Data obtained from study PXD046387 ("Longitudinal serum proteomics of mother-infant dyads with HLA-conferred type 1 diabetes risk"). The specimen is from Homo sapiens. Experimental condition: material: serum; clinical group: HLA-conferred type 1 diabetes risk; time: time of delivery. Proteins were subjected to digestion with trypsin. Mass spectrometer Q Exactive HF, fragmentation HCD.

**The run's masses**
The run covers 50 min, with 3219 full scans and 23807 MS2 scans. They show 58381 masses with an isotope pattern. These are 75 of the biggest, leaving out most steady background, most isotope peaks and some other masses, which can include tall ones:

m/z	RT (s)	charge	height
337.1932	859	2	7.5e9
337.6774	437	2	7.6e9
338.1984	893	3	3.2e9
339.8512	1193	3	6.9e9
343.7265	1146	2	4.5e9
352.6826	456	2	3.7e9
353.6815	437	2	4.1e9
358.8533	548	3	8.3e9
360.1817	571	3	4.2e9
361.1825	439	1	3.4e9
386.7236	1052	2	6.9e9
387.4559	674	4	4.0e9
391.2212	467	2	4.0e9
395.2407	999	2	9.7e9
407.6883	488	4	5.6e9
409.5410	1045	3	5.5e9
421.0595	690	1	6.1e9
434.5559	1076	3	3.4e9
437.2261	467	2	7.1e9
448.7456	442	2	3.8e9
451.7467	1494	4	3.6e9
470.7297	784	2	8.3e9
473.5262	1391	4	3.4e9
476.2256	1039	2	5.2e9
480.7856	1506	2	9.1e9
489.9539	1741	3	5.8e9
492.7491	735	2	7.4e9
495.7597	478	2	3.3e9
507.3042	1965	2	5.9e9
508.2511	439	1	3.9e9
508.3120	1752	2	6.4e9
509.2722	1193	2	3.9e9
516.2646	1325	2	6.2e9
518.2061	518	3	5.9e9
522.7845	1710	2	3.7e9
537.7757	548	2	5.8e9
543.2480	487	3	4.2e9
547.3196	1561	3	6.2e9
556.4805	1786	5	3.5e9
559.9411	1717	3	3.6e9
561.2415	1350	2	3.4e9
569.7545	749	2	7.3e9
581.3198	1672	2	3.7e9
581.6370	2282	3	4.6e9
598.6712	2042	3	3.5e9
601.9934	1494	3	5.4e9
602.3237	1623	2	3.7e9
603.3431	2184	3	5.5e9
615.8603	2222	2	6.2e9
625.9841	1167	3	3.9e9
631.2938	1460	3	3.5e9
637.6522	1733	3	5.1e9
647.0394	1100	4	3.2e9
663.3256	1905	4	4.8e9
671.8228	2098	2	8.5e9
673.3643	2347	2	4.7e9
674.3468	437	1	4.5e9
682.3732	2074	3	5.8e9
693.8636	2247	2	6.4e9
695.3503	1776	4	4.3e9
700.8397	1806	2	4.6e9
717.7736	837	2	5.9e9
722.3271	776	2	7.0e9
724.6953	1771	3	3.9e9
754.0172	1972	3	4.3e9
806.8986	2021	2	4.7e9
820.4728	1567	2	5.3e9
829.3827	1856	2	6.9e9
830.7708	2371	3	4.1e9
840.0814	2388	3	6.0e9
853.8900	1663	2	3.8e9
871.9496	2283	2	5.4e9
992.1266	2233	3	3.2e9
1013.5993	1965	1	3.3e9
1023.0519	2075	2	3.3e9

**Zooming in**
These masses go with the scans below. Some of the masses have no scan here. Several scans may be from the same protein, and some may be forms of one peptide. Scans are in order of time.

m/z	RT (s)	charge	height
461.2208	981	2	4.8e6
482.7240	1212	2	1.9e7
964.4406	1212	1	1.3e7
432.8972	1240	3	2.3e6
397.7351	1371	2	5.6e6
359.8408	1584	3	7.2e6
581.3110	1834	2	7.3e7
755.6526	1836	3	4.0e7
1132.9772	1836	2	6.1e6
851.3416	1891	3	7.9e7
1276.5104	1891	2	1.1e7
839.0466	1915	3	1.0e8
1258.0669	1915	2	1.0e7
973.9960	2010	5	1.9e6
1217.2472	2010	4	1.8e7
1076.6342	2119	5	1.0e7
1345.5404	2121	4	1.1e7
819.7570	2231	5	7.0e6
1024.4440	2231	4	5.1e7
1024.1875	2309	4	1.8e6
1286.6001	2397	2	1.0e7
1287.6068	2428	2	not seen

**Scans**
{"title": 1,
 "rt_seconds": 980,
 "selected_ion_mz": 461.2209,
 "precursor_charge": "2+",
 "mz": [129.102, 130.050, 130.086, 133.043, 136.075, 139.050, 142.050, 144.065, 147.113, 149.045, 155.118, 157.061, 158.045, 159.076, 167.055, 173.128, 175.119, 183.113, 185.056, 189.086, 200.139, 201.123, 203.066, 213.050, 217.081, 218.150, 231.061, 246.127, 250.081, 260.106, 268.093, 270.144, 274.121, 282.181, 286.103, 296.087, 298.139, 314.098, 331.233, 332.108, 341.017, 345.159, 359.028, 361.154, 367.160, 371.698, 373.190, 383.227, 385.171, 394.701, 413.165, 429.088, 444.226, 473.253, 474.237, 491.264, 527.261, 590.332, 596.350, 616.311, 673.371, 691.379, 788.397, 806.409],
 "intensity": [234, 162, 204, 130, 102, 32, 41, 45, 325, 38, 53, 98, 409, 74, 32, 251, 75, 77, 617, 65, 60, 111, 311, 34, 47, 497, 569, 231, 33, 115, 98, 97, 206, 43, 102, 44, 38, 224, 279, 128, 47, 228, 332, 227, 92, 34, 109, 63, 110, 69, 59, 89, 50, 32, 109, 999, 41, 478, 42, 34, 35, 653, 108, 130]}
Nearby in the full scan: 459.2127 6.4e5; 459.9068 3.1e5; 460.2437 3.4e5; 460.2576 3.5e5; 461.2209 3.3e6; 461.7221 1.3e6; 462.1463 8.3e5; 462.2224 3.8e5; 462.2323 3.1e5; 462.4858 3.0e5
Rank 1: DDTVC(+57.02)LAK
Assignment confidence: firm
Not ruled out: n/a
From: Serotransferrin (TF, P02787)
Ion assignments:
mz,ion
129.10,y1-H2O
130.09,y1-NH3
133.04,C(cam) immonium
147.11,y1
189.09,DT-CO internal
200.14,y2-H2O
201.12,y2-NH3
203.07,a2
213.05,b2-H2O
217.08,DT internal
218.15,y2
231.06,b2
246.13,C(+57.02)L-CO internal
260.11,VC(+57.02) internal
274.12,C(+57.02)L internal
314.10,b3-H2O
331.23,y3
332.11,b3
345.16,C(+57.02)LA internal
361.15,TVC(+57.02) internal
373.19,VC(+57.02)L internal
394.70,y7-H2O^2
413.17,b4-H2O
444.23,VC(+57.02)LA internal
473.25,y4-H2O
474.24,y4-NH3
491.26,y4
590.33,y5
673.37,y6-H2O
691.38,y6
788.40,y7-H2O
806.41,y7

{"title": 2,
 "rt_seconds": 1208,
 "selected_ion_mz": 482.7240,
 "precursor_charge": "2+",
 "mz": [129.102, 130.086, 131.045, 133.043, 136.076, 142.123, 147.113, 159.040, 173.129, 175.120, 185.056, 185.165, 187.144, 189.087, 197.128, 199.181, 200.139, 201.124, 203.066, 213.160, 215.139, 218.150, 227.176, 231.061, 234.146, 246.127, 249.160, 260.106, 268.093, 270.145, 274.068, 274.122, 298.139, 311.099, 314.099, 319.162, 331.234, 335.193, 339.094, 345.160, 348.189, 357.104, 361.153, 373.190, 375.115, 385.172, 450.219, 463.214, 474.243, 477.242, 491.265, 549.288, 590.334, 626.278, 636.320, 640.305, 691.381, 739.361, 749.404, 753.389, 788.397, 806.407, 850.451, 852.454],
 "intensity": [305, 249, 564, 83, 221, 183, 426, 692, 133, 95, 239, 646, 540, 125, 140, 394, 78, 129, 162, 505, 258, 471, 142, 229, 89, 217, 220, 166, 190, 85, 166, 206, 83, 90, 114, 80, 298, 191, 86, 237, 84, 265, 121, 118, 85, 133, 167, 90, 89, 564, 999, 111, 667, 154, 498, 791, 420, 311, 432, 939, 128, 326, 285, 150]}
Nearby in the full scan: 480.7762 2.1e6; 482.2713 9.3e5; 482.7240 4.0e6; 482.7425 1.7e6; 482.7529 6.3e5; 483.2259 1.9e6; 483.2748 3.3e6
Relative to scan 1, the neutral mass is about 43.01 Da heavier. Shared peaks include scan 1's y1, y2, y3, y4, y5, y6 and y7. Shifted by that mass: scan 1's b2 to 274.07, b3 to 375.12.
Rank 1: (+43.01)-DDTVC(+57.02)LAK
Assignment confidence: good
Not ruled out: n/a
From: Serotransferrin (TF, P02787)
Ion assignments:
mz,ion
129.10,y1-H2O
130.09,y1-NH3
131.05,a1
133.04,C(cam) immonium
147.11,y1
159.04,b1
200.14,y2-H2O
201.12,y2-NH3
218.15,y2
274.07,b2
331.23,y3
345.16,C(+57.02)LA internal
357.10,b3-H2O
361.15,TVC(+57.02) internal
373.19,VC(+57.02)L internal
375.12,b3
474.24,y4-NH3
491.27,y4
590.33,y5
691.38,y6
788.40,y7-H2O
806.41,y7

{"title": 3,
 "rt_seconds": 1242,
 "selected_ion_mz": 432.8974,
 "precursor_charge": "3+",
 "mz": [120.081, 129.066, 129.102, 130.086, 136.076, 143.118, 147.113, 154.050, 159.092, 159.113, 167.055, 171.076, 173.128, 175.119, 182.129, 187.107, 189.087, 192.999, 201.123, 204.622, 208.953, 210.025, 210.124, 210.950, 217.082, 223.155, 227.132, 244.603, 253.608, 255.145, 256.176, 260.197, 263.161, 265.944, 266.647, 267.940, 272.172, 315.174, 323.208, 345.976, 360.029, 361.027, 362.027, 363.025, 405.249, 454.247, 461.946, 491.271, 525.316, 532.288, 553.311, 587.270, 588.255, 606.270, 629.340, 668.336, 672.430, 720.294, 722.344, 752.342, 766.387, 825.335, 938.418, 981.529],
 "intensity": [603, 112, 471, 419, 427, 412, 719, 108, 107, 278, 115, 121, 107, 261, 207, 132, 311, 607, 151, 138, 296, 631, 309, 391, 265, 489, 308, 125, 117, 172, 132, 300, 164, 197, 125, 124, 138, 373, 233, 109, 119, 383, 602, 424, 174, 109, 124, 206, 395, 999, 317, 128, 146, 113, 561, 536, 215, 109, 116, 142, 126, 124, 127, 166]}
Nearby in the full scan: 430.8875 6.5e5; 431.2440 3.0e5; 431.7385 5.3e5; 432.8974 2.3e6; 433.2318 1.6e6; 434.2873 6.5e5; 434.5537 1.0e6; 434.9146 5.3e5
Rank 1: VSEGN(+0.98)HDIALIK
Assignment confidence: firm
Not ruled out: n/a
From: Plasma kallikrein (KLKB1, P03952)
Ion assignments:
mz,ion
129.10,y1-H2O
130.09,y1-NH3
147.11,y1
159.11,a2
187.11,b2
260.20,y2
405.25,y7^2
454.25,y8-NH3^2
491.27,y9^2
672.43,y6
981.53,y9

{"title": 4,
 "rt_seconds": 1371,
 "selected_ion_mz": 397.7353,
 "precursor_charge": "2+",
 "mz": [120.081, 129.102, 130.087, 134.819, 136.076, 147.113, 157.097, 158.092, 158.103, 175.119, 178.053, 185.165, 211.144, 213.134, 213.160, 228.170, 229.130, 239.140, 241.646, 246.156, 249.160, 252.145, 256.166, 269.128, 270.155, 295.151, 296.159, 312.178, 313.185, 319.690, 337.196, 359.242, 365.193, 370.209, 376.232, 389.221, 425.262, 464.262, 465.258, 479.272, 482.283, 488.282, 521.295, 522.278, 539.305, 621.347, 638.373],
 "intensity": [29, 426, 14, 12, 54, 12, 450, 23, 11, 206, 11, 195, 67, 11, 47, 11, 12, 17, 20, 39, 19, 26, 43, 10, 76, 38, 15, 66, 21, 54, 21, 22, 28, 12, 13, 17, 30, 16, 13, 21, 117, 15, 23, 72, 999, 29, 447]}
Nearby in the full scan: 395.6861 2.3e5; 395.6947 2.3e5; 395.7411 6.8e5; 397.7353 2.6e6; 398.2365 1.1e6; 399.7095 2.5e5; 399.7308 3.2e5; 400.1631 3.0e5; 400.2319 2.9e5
Rank 1: (+43.01)-LVGGLHR
Assignment confidence: good
Not ruled out: n/a
From: CD5 antigen-like (CD5L, O43866)
Ion assignments:
mz,ion
129.10,a1
157.10,b1
158.09,y1-NH3
158.10,b1 13C
175.12,y1
228.17,a2
241.65,y4^2
256.17,b2
270.16,y5^2
295.15,y2-NH3
312.18,y2
313.19,b3
319.69,y6^2
365.19,GGLH internal
370.21,b4
389.22,parent-NH3^2
425.26,y3
465.26,y4-NH3
482.28,y4
522.28,y5-NH3
539.31,y5
621.35,y6-NH3
638.37,y6

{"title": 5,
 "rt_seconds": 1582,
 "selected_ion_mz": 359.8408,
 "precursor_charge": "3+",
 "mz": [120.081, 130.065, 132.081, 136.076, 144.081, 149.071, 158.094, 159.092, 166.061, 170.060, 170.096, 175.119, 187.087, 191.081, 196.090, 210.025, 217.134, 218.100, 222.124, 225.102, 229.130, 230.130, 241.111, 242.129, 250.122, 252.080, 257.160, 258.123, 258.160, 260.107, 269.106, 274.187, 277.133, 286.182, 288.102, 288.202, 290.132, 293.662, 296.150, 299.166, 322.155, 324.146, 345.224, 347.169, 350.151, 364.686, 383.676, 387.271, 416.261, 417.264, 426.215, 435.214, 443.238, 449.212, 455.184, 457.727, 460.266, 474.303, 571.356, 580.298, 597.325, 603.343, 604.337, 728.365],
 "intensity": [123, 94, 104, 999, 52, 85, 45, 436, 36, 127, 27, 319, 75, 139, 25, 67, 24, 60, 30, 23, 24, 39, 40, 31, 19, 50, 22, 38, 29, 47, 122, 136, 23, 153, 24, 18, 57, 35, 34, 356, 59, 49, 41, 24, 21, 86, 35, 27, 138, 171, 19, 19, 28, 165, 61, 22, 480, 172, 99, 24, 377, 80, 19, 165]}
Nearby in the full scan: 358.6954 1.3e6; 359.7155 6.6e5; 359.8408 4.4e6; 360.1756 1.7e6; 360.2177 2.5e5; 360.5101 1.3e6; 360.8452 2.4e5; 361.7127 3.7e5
Rank 1: YWMHWVR
Assignment confidence: firm
Not ruled out: n/a
From: Immunoglobulin heavy variable 3-74 (IGHV3-74, A0A0B4J1X5)
Ion assignments:
mz,ion
136.08,Y immonium
158.09,y1-NH3
159.09,W immonium
175.12,y1
222.12,y3-NH3^2
241.11,MH-CO internal
257.16,y2-NH3
269.11,MH internal
274.19,y2
296.15,HW-CO internal
299.17,y4^2
322.16,a2
324.15,HW internal
350.15,b2
364.69,y5^2
443.24,y3-NH3
449.21,y6-NH3^2
455.18,WMH internal
457.73,y6^2
460.27,y3
580.30,y4-NH3
597.33,y4
728.37,y5

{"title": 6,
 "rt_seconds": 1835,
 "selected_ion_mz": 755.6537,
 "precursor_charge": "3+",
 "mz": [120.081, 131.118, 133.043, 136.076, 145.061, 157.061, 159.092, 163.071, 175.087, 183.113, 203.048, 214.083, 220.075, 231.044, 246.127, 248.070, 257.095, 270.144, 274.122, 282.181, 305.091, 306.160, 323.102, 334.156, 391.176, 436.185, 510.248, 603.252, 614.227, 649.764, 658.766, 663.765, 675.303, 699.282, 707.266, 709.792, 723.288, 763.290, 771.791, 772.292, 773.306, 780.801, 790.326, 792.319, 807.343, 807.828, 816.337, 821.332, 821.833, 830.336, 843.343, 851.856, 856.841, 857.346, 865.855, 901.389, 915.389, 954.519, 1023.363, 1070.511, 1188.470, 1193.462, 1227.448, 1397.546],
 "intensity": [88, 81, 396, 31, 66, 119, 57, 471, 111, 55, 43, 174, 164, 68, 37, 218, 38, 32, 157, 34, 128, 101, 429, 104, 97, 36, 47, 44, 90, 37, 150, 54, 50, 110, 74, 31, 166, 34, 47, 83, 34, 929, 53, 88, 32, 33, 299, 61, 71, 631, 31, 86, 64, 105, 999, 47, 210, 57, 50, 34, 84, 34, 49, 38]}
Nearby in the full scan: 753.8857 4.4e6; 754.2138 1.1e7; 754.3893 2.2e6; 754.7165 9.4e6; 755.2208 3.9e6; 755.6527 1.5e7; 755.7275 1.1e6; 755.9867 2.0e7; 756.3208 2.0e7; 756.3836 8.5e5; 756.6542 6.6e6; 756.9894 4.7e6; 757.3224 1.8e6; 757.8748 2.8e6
Rank 1: FWGFHDC(+57.02)THQEDVAVIC(+57.02)SG
Assignment confidence: firm
Not ruled out: n/a
From: CD5 antigen-like (CD5L, O43866)
Ion assignments:
mz,ion
120.08,F immonium
133.04,C(cam) immonium
145.06,y2-H2O
159.09,W immonium
163.07,y2
220.08,C(+57.02)S-CO internal
246.13,IC(+57.02)-CO internal
248.07,C(+57.02)S internal
274.12,IC(+57.02) internal
305.09,y3-H2O
306.16,a2
323.10,y3
334.16,b2
391.18,b3
436.19,y4
649.76,b10-H2O^2
658.77,b10^2
675.30,b5
723.29,b11^2
771.79,b12-H2O^2
772.29,b12-NH3^2
780.80,b12^2
790.33,b6
821.33,b13-H2O^2
821.83,b13-H2O^2 13C
830.34,b13^2
856.84,b14-H2O^2
857.35,b14-NH3^2
865.86,b14^2
915.39,b15^2
1188.47,b9

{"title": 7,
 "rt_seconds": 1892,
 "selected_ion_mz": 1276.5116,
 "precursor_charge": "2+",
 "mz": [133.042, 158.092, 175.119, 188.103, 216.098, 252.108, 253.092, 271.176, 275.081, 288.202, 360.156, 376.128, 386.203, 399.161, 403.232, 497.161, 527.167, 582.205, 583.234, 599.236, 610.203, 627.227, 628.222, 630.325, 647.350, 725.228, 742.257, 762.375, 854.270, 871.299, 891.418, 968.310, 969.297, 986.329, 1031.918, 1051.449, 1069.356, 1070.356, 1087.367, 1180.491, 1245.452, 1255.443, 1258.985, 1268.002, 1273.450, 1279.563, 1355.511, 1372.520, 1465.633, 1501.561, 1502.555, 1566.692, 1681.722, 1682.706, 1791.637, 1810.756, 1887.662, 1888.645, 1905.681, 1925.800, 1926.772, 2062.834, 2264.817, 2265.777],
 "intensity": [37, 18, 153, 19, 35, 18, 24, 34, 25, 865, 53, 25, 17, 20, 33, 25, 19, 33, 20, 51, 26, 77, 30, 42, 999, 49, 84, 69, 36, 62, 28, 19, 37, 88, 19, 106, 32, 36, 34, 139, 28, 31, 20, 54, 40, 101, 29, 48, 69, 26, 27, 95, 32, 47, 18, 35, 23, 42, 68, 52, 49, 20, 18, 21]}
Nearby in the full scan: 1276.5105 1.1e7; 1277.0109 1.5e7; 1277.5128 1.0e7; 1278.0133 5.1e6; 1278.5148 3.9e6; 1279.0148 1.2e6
Rank 1: NTC(+57.02)NHDEDTWVEC(+57.02)EDPFDLR
Assignment confidence: firm
Not ruled out: n/a
From: CD5 antigen-like (CD5L, O43866)
Ion assignments:
mz,ion
133.04,C(cam) immonium
158.09,y1-NH3
175.12,y1
188.10,a2
216.10,b2
252.11,NH internal
253.09,HD internal
271.18,y2-NH3
275.08,C(+57.02)N internal
288.20,y2
360.16,DPF internal
376.13,b3
386.20,y3-NH3
403.23,y3
497.16,HDED internal
527.17,C(+57.02)NHD internal
599.24,a5
610.20,b5-NH3
627.23,b5
628.22,b10-H2O^2
630.33,y5-NH3
647.35,y5
725.23,b6-NH3
742.26,b6
762.38,y6
854.27,b7-NH3
871.30,b7
891.42,y7
968.31,b8-H2O
969.30,b8-NH3
986.33,b8
1031.92,y16^2
1051.45,y8
1069.36,b9-H2O
1070.36,b9-NH3
1087.37,b9
1180.49,y9
1245.45,a10
1255.44,b10-H2O
1268.00,parent-NH3^2
1273.45,b10
1279.56,y10
1355.51,b11-NH3
1372.52,b11
1465.63,y11
1501.56,b12
1502.56,b12 13C
1566.69,y12
1681.72,y13
1810.76,y14
1887.66,b15-H2O
1888.65,b15-NH3
1905.68,b15
1925.80,y15
2062.83,y16
2264.82,b18

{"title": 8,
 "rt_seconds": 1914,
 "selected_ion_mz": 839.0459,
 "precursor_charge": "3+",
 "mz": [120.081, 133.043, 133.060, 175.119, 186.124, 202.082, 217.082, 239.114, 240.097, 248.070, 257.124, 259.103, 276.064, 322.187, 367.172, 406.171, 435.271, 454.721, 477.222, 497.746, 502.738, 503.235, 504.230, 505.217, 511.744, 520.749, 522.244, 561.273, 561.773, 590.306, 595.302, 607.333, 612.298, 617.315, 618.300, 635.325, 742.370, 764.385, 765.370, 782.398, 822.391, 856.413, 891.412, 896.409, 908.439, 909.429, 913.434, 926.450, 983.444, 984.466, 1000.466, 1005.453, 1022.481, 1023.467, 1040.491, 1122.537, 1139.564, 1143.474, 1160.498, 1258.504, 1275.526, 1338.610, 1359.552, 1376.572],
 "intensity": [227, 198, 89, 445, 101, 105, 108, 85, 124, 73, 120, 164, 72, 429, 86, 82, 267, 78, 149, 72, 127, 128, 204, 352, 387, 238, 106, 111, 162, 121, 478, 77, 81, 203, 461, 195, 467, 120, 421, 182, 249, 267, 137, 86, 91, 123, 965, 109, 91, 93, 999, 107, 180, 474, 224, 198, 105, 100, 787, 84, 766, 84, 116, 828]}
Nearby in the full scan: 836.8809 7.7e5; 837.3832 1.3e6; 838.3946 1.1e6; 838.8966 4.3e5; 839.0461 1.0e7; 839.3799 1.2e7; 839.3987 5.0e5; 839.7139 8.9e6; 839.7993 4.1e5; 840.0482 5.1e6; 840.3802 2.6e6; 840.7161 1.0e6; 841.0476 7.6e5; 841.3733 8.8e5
Rank 1: QQQHLFGSNVTDC(+57.02)SGNFC(+57.02)LFR
Assignment confidence: firm
Not ruled out: n/a
From: Serotransferrin (TF, P02787)
Ion assignments:
mz,ion
120.08,F immonium
133.04,C(cam) immonium
175.12,y1
202.08,SN internal
217.08,TD internal
239.11,b2-H2O
240.10,b2-NH3
248.07,C(+57.02)S internal
257.12,b2
259.10,GSN internal
276.06,DC(+57.02) internal
322.19,y2
367.17,b3-H2O
406.17,FGSN internal
435.27,y3
454.72,b8-H2O^2
504.23,b4-H2O
505.22,b4-NH3
511.74,b9-H2O^2
520.75,b9^2
522.24,b4
561.27,b10-H2O^2
561.77,b10-NH3^2
595.30,y4
607.33,a5
612.30,b11-NH3^2
617.32,b5-H2O
618.30,b5-NH3
635.33,b5
742.37,y5
764.39,b6-H2O
765.37,b6-NH3
782.40,b6
822.39,b7-NH3
856.41,y6
896.41,y7-NH3
908.44,b8-H2O
909.43,b8-NH3
913.43,y7
926.45,b8
983.44,y8-NH3
1000.47,y8
1022.48,b9-H2O
1023.47,b9-NH3
1040.49,b9
1122.54,b10-NH3
1139.56,b10
1143.47,y9-NH3
1160.50,y9
1258.50,y10-NH3
1275.53,y10
1338.61,b12-NH3
1359.55,y11-NH3
1376.57,y11

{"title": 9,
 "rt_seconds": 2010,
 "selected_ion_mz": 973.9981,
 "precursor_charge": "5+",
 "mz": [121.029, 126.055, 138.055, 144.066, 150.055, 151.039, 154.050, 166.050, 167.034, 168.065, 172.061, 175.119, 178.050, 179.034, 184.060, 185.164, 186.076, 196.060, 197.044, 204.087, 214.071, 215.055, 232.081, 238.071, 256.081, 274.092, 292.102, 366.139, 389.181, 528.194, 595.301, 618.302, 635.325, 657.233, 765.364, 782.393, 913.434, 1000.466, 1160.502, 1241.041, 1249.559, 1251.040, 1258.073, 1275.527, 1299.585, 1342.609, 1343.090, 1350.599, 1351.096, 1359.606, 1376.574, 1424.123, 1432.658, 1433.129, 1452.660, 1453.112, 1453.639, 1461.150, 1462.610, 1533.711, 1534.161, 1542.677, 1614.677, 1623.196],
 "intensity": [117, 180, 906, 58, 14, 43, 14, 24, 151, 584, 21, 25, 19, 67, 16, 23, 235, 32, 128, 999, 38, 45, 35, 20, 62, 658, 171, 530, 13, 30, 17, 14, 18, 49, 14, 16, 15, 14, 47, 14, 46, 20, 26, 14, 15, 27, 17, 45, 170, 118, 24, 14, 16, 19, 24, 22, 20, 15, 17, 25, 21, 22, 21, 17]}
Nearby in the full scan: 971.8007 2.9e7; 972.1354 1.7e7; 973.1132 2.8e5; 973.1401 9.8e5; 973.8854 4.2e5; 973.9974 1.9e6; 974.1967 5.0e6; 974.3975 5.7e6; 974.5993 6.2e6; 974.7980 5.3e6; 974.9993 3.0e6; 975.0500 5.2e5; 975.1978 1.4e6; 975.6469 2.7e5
Rank 1: QQQHLFGSNVTDC(+57.02)SGNFC(+57.02)LFR carrying about 2351 Da of N-glycan of unsettled composition
Assignment confidence: good
Not ruled out: n/a
From: Serotransferrin (TF, P02787)
Ion assignments:
mz,ion
138.06,HexNAc fragment oxonium
144.07,HexNAc fragment oxonium
168.07,HexNAc-2H2O oxonium
175.12,y1
186.08,HexNAc-H2O oxonium
204.09,HexNAc oxonium
366.14,HexHexNAc oxonium
528.19,Hex2HexNAc oxonium
595.30,y4
618.30,b5-NH3
635.33,b5
765.36,b6-NH3
782.39,b6
913.43,y7
1000.47,y8
1160.50,y9
1258.07,Y0^2
1275.53,y10
1359.61,Y1^2
1376.57,y11
1461.15,Y2^2
1623.20,Y4^2

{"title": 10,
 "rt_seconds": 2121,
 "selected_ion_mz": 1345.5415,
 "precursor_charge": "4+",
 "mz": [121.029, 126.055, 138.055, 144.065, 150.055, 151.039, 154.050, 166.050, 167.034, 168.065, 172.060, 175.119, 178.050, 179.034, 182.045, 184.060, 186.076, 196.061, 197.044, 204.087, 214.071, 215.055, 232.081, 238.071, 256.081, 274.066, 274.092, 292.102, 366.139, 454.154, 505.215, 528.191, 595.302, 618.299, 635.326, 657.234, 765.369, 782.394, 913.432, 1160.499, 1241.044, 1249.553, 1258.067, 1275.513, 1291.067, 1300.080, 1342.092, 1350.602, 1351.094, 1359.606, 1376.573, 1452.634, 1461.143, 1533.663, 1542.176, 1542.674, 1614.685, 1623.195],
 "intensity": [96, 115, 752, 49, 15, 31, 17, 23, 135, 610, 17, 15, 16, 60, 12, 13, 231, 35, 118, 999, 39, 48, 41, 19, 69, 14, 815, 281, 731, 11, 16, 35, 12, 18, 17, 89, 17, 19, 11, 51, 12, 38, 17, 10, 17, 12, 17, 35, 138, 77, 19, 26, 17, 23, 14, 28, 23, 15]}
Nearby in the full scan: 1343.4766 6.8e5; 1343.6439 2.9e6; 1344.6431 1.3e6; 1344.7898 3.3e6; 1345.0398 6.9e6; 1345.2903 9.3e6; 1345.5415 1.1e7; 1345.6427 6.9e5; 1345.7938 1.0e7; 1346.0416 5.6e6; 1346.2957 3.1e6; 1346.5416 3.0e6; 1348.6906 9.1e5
Rank 1: QQQHLFGSNVTDC(+57.02)SGNFC(+57.02)LFR carrying about 2864 Da of N-glycan of unsettled composition
Assignment confidence: good
Not ruled out: n/a
From: Serotransferrin (TF, P02787)
Ion assignments:
mz,ion
138.06,HexNAc fragment oxonium
144.07,HexNAc fragment oxonium
168.07,HexNAc-2H2O oxonium
175.12,y1
186.08,HexNAc-H2O oxonium
204.09,HexNAc oxonium
366.14,HexHexNAc oxonium
505.22,b4-NH3
528.19,Hex2HexNAc oxonium
595.30,y4
618.30,b5-NH3
635.33,b5
765.37,b6-NH3
782.39,b6
913.43,y7
1160.50,y9
1258.07,Y0^2
1275.51,y10
1359.61,Y1^2
1376.57,y11
1461.14,Y2^2
1542.18,Y3^2
1542.67,Y3^2 13C
1623.20,Y4^2

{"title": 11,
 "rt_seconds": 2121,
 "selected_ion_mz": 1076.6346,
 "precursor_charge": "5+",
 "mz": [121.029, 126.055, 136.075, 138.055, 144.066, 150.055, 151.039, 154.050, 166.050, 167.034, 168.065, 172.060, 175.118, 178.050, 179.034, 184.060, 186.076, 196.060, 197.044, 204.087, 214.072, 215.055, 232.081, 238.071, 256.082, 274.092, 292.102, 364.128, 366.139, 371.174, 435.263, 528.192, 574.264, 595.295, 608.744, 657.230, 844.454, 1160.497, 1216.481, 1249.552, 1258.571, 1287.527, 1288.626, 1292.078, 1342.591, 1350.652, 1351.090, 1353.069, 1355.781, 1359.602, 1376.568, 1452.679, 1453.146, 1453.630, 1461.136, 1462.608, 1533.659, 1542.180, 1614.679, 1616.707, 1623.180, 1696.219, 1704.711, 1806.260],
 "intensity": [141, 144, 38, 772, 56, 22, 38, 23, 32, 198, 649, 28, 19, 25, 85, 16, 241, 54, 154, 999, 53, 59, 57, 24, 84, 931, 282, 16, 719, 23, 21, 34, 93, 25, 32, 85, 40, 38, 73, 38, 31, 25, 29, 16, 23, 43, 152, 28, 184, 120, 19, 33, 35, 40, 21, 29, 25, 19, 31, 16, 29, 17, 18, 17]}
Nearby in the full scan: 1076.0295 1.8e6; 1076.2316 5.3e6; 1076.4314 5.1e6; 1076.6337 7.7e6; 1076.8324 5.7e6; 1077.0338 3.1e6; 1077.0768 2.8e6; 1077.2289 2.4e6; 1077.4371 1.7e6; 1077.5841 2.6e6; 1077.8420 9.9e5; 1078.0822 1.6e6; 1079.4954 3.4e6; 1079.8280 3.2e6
Rank 1: QQQHLFGSNVTDC(+57.02)SGNFC(+57.02)LFR with an N-glycan of about 2864 Da, composition not settled
Assignment confidence: good
Not ruled out: n/a
From: Serotransferrin (TF, P02787)
Ion assignments:
mz,ion
138.06,HexNAc fragment oxonium
144.07,HexNAc fragment oxonium
168.07,HexNAc-2H2O oxonium
175.12,y1
186.08,HexNAc-H2O oxonium
204.09,HexNAc oxonium
366.14,HexHexNAc oxonium
435.26,y3
528.19,Hex2HexNAc oxonium
595.30,y4
1160.50,y9
1359.60,Y1^2
1376.57,y11
1461.14,Y2^2
1542.18,Y3^2
1623.18,Y4^2

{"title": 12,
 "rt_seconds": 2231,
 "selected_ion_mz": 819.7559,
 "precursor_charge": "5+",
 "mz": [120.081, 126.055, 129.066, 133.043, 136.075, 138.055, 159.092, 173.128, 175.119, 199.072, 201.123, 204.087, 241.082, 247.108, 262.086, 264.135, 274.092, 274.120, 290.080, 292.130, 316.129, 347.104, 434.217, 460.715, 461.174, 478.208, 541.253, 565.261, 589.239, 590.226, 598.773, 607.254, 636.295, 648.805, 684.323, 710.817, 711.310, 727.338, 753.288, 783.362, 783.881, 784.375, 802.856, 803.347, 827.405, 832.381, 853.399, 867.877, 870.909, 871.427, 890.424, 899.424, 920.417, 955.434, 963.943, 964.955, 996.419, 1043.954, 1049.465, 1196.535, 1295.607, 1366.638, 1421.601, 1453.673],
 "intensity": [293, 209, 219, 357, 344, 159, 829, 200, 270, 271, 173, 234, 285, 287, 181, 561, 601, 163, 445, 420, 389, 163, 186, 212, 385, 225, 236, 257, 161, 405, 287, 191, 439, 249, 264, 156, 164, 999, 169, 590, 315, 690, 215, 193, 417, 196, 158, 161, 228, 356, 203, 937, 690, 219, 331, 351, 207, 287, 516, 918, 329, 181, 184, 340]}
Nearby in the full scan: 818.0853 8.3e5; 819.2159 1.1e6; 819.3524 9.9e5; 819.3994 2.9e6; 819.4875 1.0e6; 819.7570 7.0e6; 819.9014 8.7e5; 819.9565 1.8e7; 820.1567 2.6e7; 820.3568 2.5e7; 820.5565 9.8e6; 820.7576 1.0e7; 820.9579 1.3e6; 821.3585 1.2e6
Rank 1: QYWEYQFQHQPSQEEC(+57.02)EGSSLSAVFEHFAMMQR
Assignment confidence: firm
Not ruled out: n/a
From: Vitronectin (VTN, P04004)
Ion assignments:
mz,ion
120.08,F immonium
133.04,C(cam) immonium
136.08,Y immonium
159.09,W immonium
173.13,SL-CO internal
175.12,y1
201.12,SL internal
262.09,EC(+57.02)-CO internal
264.14,a2
274.12,b2-H2O
290.08,EC(+57.02) internal
292.13,b2
316.13,WE internal
347.10,C(+57.02)EG internal
434.22,y3
460.72,y7^2
478.21,b3
541.25,QFQH internal
565.26,y4
589.24,b4-H2O
590.23,b4-NH3
598.77,y9^2
607.25,b4
636.30,y5
727.34,y12^2
753.29,b5-NH3
783.36,y6
783.88,y13^2
802.86,b12-H2O^2
803.35,b12-NH3^2
827.41,y14^2
870.91,y15^2
890.42,y16-H2O^2
899.42,y16^2
920.42,y7
955.43,y17-NH3^2
963.94,y17^2
996.42,b15-NH3^2
1043.95,y18^2
1049.47,y8
1196.54,y9
1295.61,y10
1366.64,y11
1421.60,b10-NH3
1453.67,y12

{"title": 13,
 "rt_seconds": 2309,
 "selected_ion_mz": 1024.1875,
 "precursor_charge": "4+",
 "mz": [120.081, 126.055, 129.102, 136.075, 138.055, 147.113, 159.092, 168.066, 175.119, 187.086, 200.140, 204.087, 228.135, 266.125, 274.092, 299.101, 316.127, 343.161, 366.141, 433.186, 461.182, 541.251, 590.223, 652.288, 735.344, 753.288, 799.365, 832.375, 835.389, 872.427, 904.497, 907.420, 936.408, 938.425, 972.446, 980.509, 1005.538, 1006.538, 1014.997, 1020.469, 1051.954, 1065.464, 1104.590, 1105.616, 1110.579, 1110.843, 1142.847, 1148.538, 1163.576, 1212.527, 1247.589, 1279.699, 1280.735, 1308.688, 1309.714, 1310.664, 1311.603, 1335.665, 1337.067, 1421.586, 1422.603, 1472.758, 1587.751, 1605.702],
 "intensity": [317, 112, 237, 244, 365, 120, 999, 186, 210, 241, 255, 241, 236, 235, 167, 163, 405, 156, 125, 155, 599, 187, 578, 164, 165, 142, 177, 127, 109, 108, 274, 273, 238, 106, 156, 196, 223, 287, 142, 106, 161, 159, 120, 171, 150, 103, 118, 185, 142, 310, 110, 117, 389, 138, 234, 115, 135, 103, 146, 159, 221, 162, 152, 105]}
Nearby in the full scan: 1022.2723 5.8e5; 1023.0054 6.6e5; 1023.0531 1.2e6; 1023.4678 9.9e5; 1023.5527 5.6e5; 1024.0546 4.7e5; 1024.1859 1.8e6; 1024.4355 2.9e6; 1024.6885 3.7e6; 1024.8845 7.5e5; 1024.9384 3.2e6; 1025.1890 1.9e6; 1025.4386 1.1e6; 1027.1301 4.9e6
Rank 1: (-17.03)-QYWEYQFQHQPSQEEC(+57.02)EGSSLSAVFEHFAMM(+15.99)QR
Assignment confidence: tentative
Not ruled out: (-17.03)-QYWEYQFQHQPSQEEC(+57.02)EGSSLSAVFEHFAM(+15.99)MQR [tentative]
Too few site-determining ions to place the modification firmly.
From: Vitronectin (VTN, P04004)
Ion assignments (top candidate):
mz,ion
120.08,F immonium
136.08,Y immonium
159.09,W immonium
175.12,y1
266.13,QH internal
316.13,WE internal
433.19,a3
461.18,b3
541.25,QFQH internal
590.22,b4
652.29,y5
735.34,y12^2
753.29,b5
799.37,y6
835.39,y14^2
907.42,y16^2
936.41,y7
1051.95,y18^2
1065.46,y8
1212.53,y9
1247.59,y10-CH4SO
1311.60,y10
1337.07,y23^2
1421.59,b10

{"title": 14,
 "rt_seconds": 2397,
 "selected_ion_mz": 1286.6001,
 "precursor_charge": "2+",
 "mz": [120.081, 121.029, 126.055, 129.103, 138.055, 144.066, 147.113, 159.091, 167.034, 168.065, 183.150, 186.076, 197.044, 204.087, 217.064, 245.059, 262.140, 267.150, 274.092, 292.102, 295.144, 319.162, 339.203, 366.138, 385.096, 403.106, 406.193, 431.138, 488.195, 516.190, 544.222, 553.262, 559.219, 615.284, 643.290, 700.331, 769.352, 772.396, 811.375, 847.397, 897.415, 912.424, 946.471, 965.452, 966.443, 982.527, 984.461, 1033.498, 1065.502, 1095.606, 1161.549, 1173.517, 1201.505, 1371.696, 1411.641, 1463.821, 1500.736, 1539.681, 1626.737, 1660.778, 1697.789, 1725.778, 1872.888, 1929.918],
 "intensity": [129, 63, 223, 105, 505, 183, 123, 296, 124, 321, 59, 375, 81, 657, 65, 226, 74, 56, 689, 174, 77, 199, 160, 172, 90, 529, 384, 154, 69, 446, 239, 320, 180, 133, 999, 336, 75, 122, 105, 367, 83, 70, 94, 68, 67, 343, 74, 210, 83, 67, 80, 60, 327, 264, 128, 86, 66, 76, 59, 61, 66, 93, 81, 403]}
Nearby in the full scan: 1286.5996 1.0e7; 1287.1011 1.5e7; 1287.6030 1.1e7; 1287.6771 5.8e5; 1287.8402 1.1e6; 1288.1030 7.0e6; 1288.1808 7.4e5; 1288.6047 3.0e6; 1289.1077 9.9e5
Rank 1: M(+15.99)D(-18.01)WLVPATC(+57.02)EPIQSVFFFSGDK
Assignment confidence: good
Not ruled out: n/a
From: Vitronectin (VTN, P04004)
Ion assignments:
mz,ion
120.08,F immonium
129.10,y1-H2O
147.11,y1
159.09,W immonium
217.06,a2
245.06,b2
262.14,y2
267.15,FF-CO internal
295.14,FF internal
319.16,y3
339.20,PIQ internal
406.19,y4
431.14,b3
544.22,b4
553.26,y5
559.22,PATC(+57.02)E internal
643.29,b5
700.33,y6
811.38,b7
847.40,y7
912.42,b8
946.47,y8
965.45,y17^2
1033.50,y9
1161.55,y10
1201.51,b10
1371.70,y12
1411.64,b12
1500.74,y13
1539.68,b13
1626.74,b14
1660.78,y14
1725.78,b15
1929.92,y17

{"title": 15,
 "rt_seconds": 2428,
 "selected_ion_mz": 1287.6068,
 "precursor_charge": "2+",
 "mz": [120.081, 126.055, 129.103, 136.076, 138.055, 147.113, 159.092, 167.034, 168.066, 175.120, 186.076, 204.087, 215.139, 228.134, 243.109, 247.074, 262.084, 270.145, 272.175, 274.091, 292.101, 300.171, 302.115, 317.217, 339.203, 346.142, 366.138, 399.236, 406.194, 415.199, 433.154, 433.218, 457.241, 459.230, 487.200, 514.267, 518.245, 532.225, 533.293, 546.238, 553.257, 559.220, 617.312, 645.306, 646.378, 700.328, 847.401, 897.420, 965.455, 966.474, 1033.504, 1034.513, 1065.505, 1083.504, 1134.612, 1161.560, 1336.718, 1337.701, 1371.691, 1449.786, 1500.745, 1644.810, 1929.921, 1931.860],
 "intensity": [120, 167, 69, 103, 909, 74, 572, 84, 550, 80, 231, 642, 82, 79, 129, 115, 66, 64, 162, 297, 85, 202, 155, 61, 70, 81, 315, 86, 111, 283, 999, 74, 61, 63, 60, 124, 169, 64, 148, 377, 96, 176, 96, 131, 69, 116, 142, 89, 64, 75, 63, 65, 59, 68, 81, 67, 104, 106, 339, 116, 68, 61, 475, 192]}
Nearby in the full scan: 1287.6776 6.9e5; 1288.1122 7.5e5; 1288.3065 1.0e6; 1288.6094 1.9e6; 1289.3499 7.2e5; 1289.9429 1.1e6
Compared with scan 14, the neutral mass is about 2.01 Da heavier. Shared peaks include that scan's y6, y7, y9, y10, y12, y13, y17 and y17^2. Moved by the same mass: scan 14's b2 to 247.07, b3 to 433.15, b4 to 546.24, b5 to 645.31.
Rank 1: MDWLVPATC(+57.02)EPIQSVFFFSGDK
Assignment confidence: firm
Not ruled out: n/a
From: Vitronectin (VTN, P04004)
Ion assignments:
mz,ion
120.08,F immonium
129.10,y1-H2O
147.11,y1
159.09,W immonium
247.07,b2
270.15,PAT internal
339.20,PIQ internal
399.24,WLV internal
406.19,y4
415.20,DWL internal
433.15,b3
514.27,DWLV internal
518.25,a4
546.24,b4
553.26,y5
559.22,PATC(+57.02)E internal
617.31,a5
645.31,b5
700.33,y6
847.40,y7
965.46,y17^2
1033.50,y9
1034.51,y9 13C
1161.56,y10
1371.69,y12
1500.75,y13
1929.92,y17

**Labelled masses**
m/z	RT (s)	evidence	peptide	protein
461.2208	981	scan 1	DDTVC(+57.02)LAK	TF
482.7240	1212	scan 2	(+43.01)-DDTVC(+57.02)LAK	TF
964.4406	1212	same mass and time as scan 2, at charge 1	(+43.01)-DDTVC(+57.02)LAK	TF
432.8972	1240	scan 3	VSEGN(+0.98)HDIALIK	KLKB1
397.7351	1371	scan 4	(+43.01)-LVGGLHR	CD5L
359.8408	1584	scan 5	YWMHWVR	IGHV3-74
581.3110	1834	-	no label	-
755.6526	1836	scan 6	FWGFHDC(+57.02)THQEDVAVIC(+57.02)SG	CD5L
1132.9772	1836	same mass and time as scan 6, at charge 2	FWGFHDC(+57.02)THQEDVAVIC(+57.02)SG	CD5L
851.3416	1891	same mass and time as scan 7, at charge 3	NTC(+57.02)NHDEDTWVEC(+57.02)EDPFDLR	CD5L
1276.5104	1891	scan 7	NTC(+57.02)NHDEDTWVEC(+57.02)EDPFDLR	CD5L
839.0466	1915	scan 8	QQQHLFGSNVTDC(+57.02)SGNFC(+57.02)LFR	TF
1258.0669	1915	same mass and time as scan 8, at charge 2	QQQHLFGSNVTDC(+57.02)SGNFC(+57.02)LFR	TF
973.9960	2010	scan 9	QQQHLFGSNVTDC(+57.02)SGNFC(+57.02)LFR with an N-glycan of about 2351 Da, composition not settled	TF
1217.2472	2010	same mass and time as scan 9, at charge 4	QQQHLFGSNVTDC(+57.02)SGNFC(+57.02)LFR carrying about 2351 Da of N-glycan of unsettled composition	TF
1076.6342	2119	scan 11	QQQHLFGSNVTDC(+57.02)SGNFC(+57.02)LFR, glycosylated (about 2864 Da of glycan, composition uncertain)	TF
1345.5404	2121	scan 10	QQQHLFGSNVTDC(+57.02)SGNFC(+57.02)LFR with an N-glycan of about 2864 Da, composition not settled	TF
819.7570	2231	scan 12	QYWEYQFQHQPSQEEC(+57.02)EGSSLSAVFEHFAMMQR	VTN
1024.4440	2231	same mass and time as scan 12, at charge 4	QYWEYQFQHQPSQEEC(+57.02)EGSSLSAVFEHFAMMQR	VTN
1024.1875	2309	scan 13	(-17.03)-QYWEYQFQHQPSQEEC(+57.02)EGSSLSAVFEHFAMM(+15.99)QR (site uncertain)	VTN
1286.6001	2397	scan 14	M(+15.99)D(-18.01)WLVPATC(+57.02)EPIQSVFFFSGDK	VTN
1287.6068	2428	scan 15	MDWLVPATC(+57.02)EPIQSVFFFSGDK	VTN

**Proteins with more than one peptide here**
- Scans 1, 2, 8, 9, 10 and 11: 2 peptides of Serotransferrin (TF, P02787). These scans cover residues 622-642 and 652-659 of its 698 residues.
- Scans 4, 6 and 7: 3 peptides of CD5 antigen-like (CD5L, O43866). These scans cover residues 26-32, 226-245 and 329-347 of its 347 residues.
- Scans 12, 13, 14 and 15: 2 peptides of Vitronectin (VTN, P04004). These scans cover residues 278-310 and 422-443 of its 478 residues.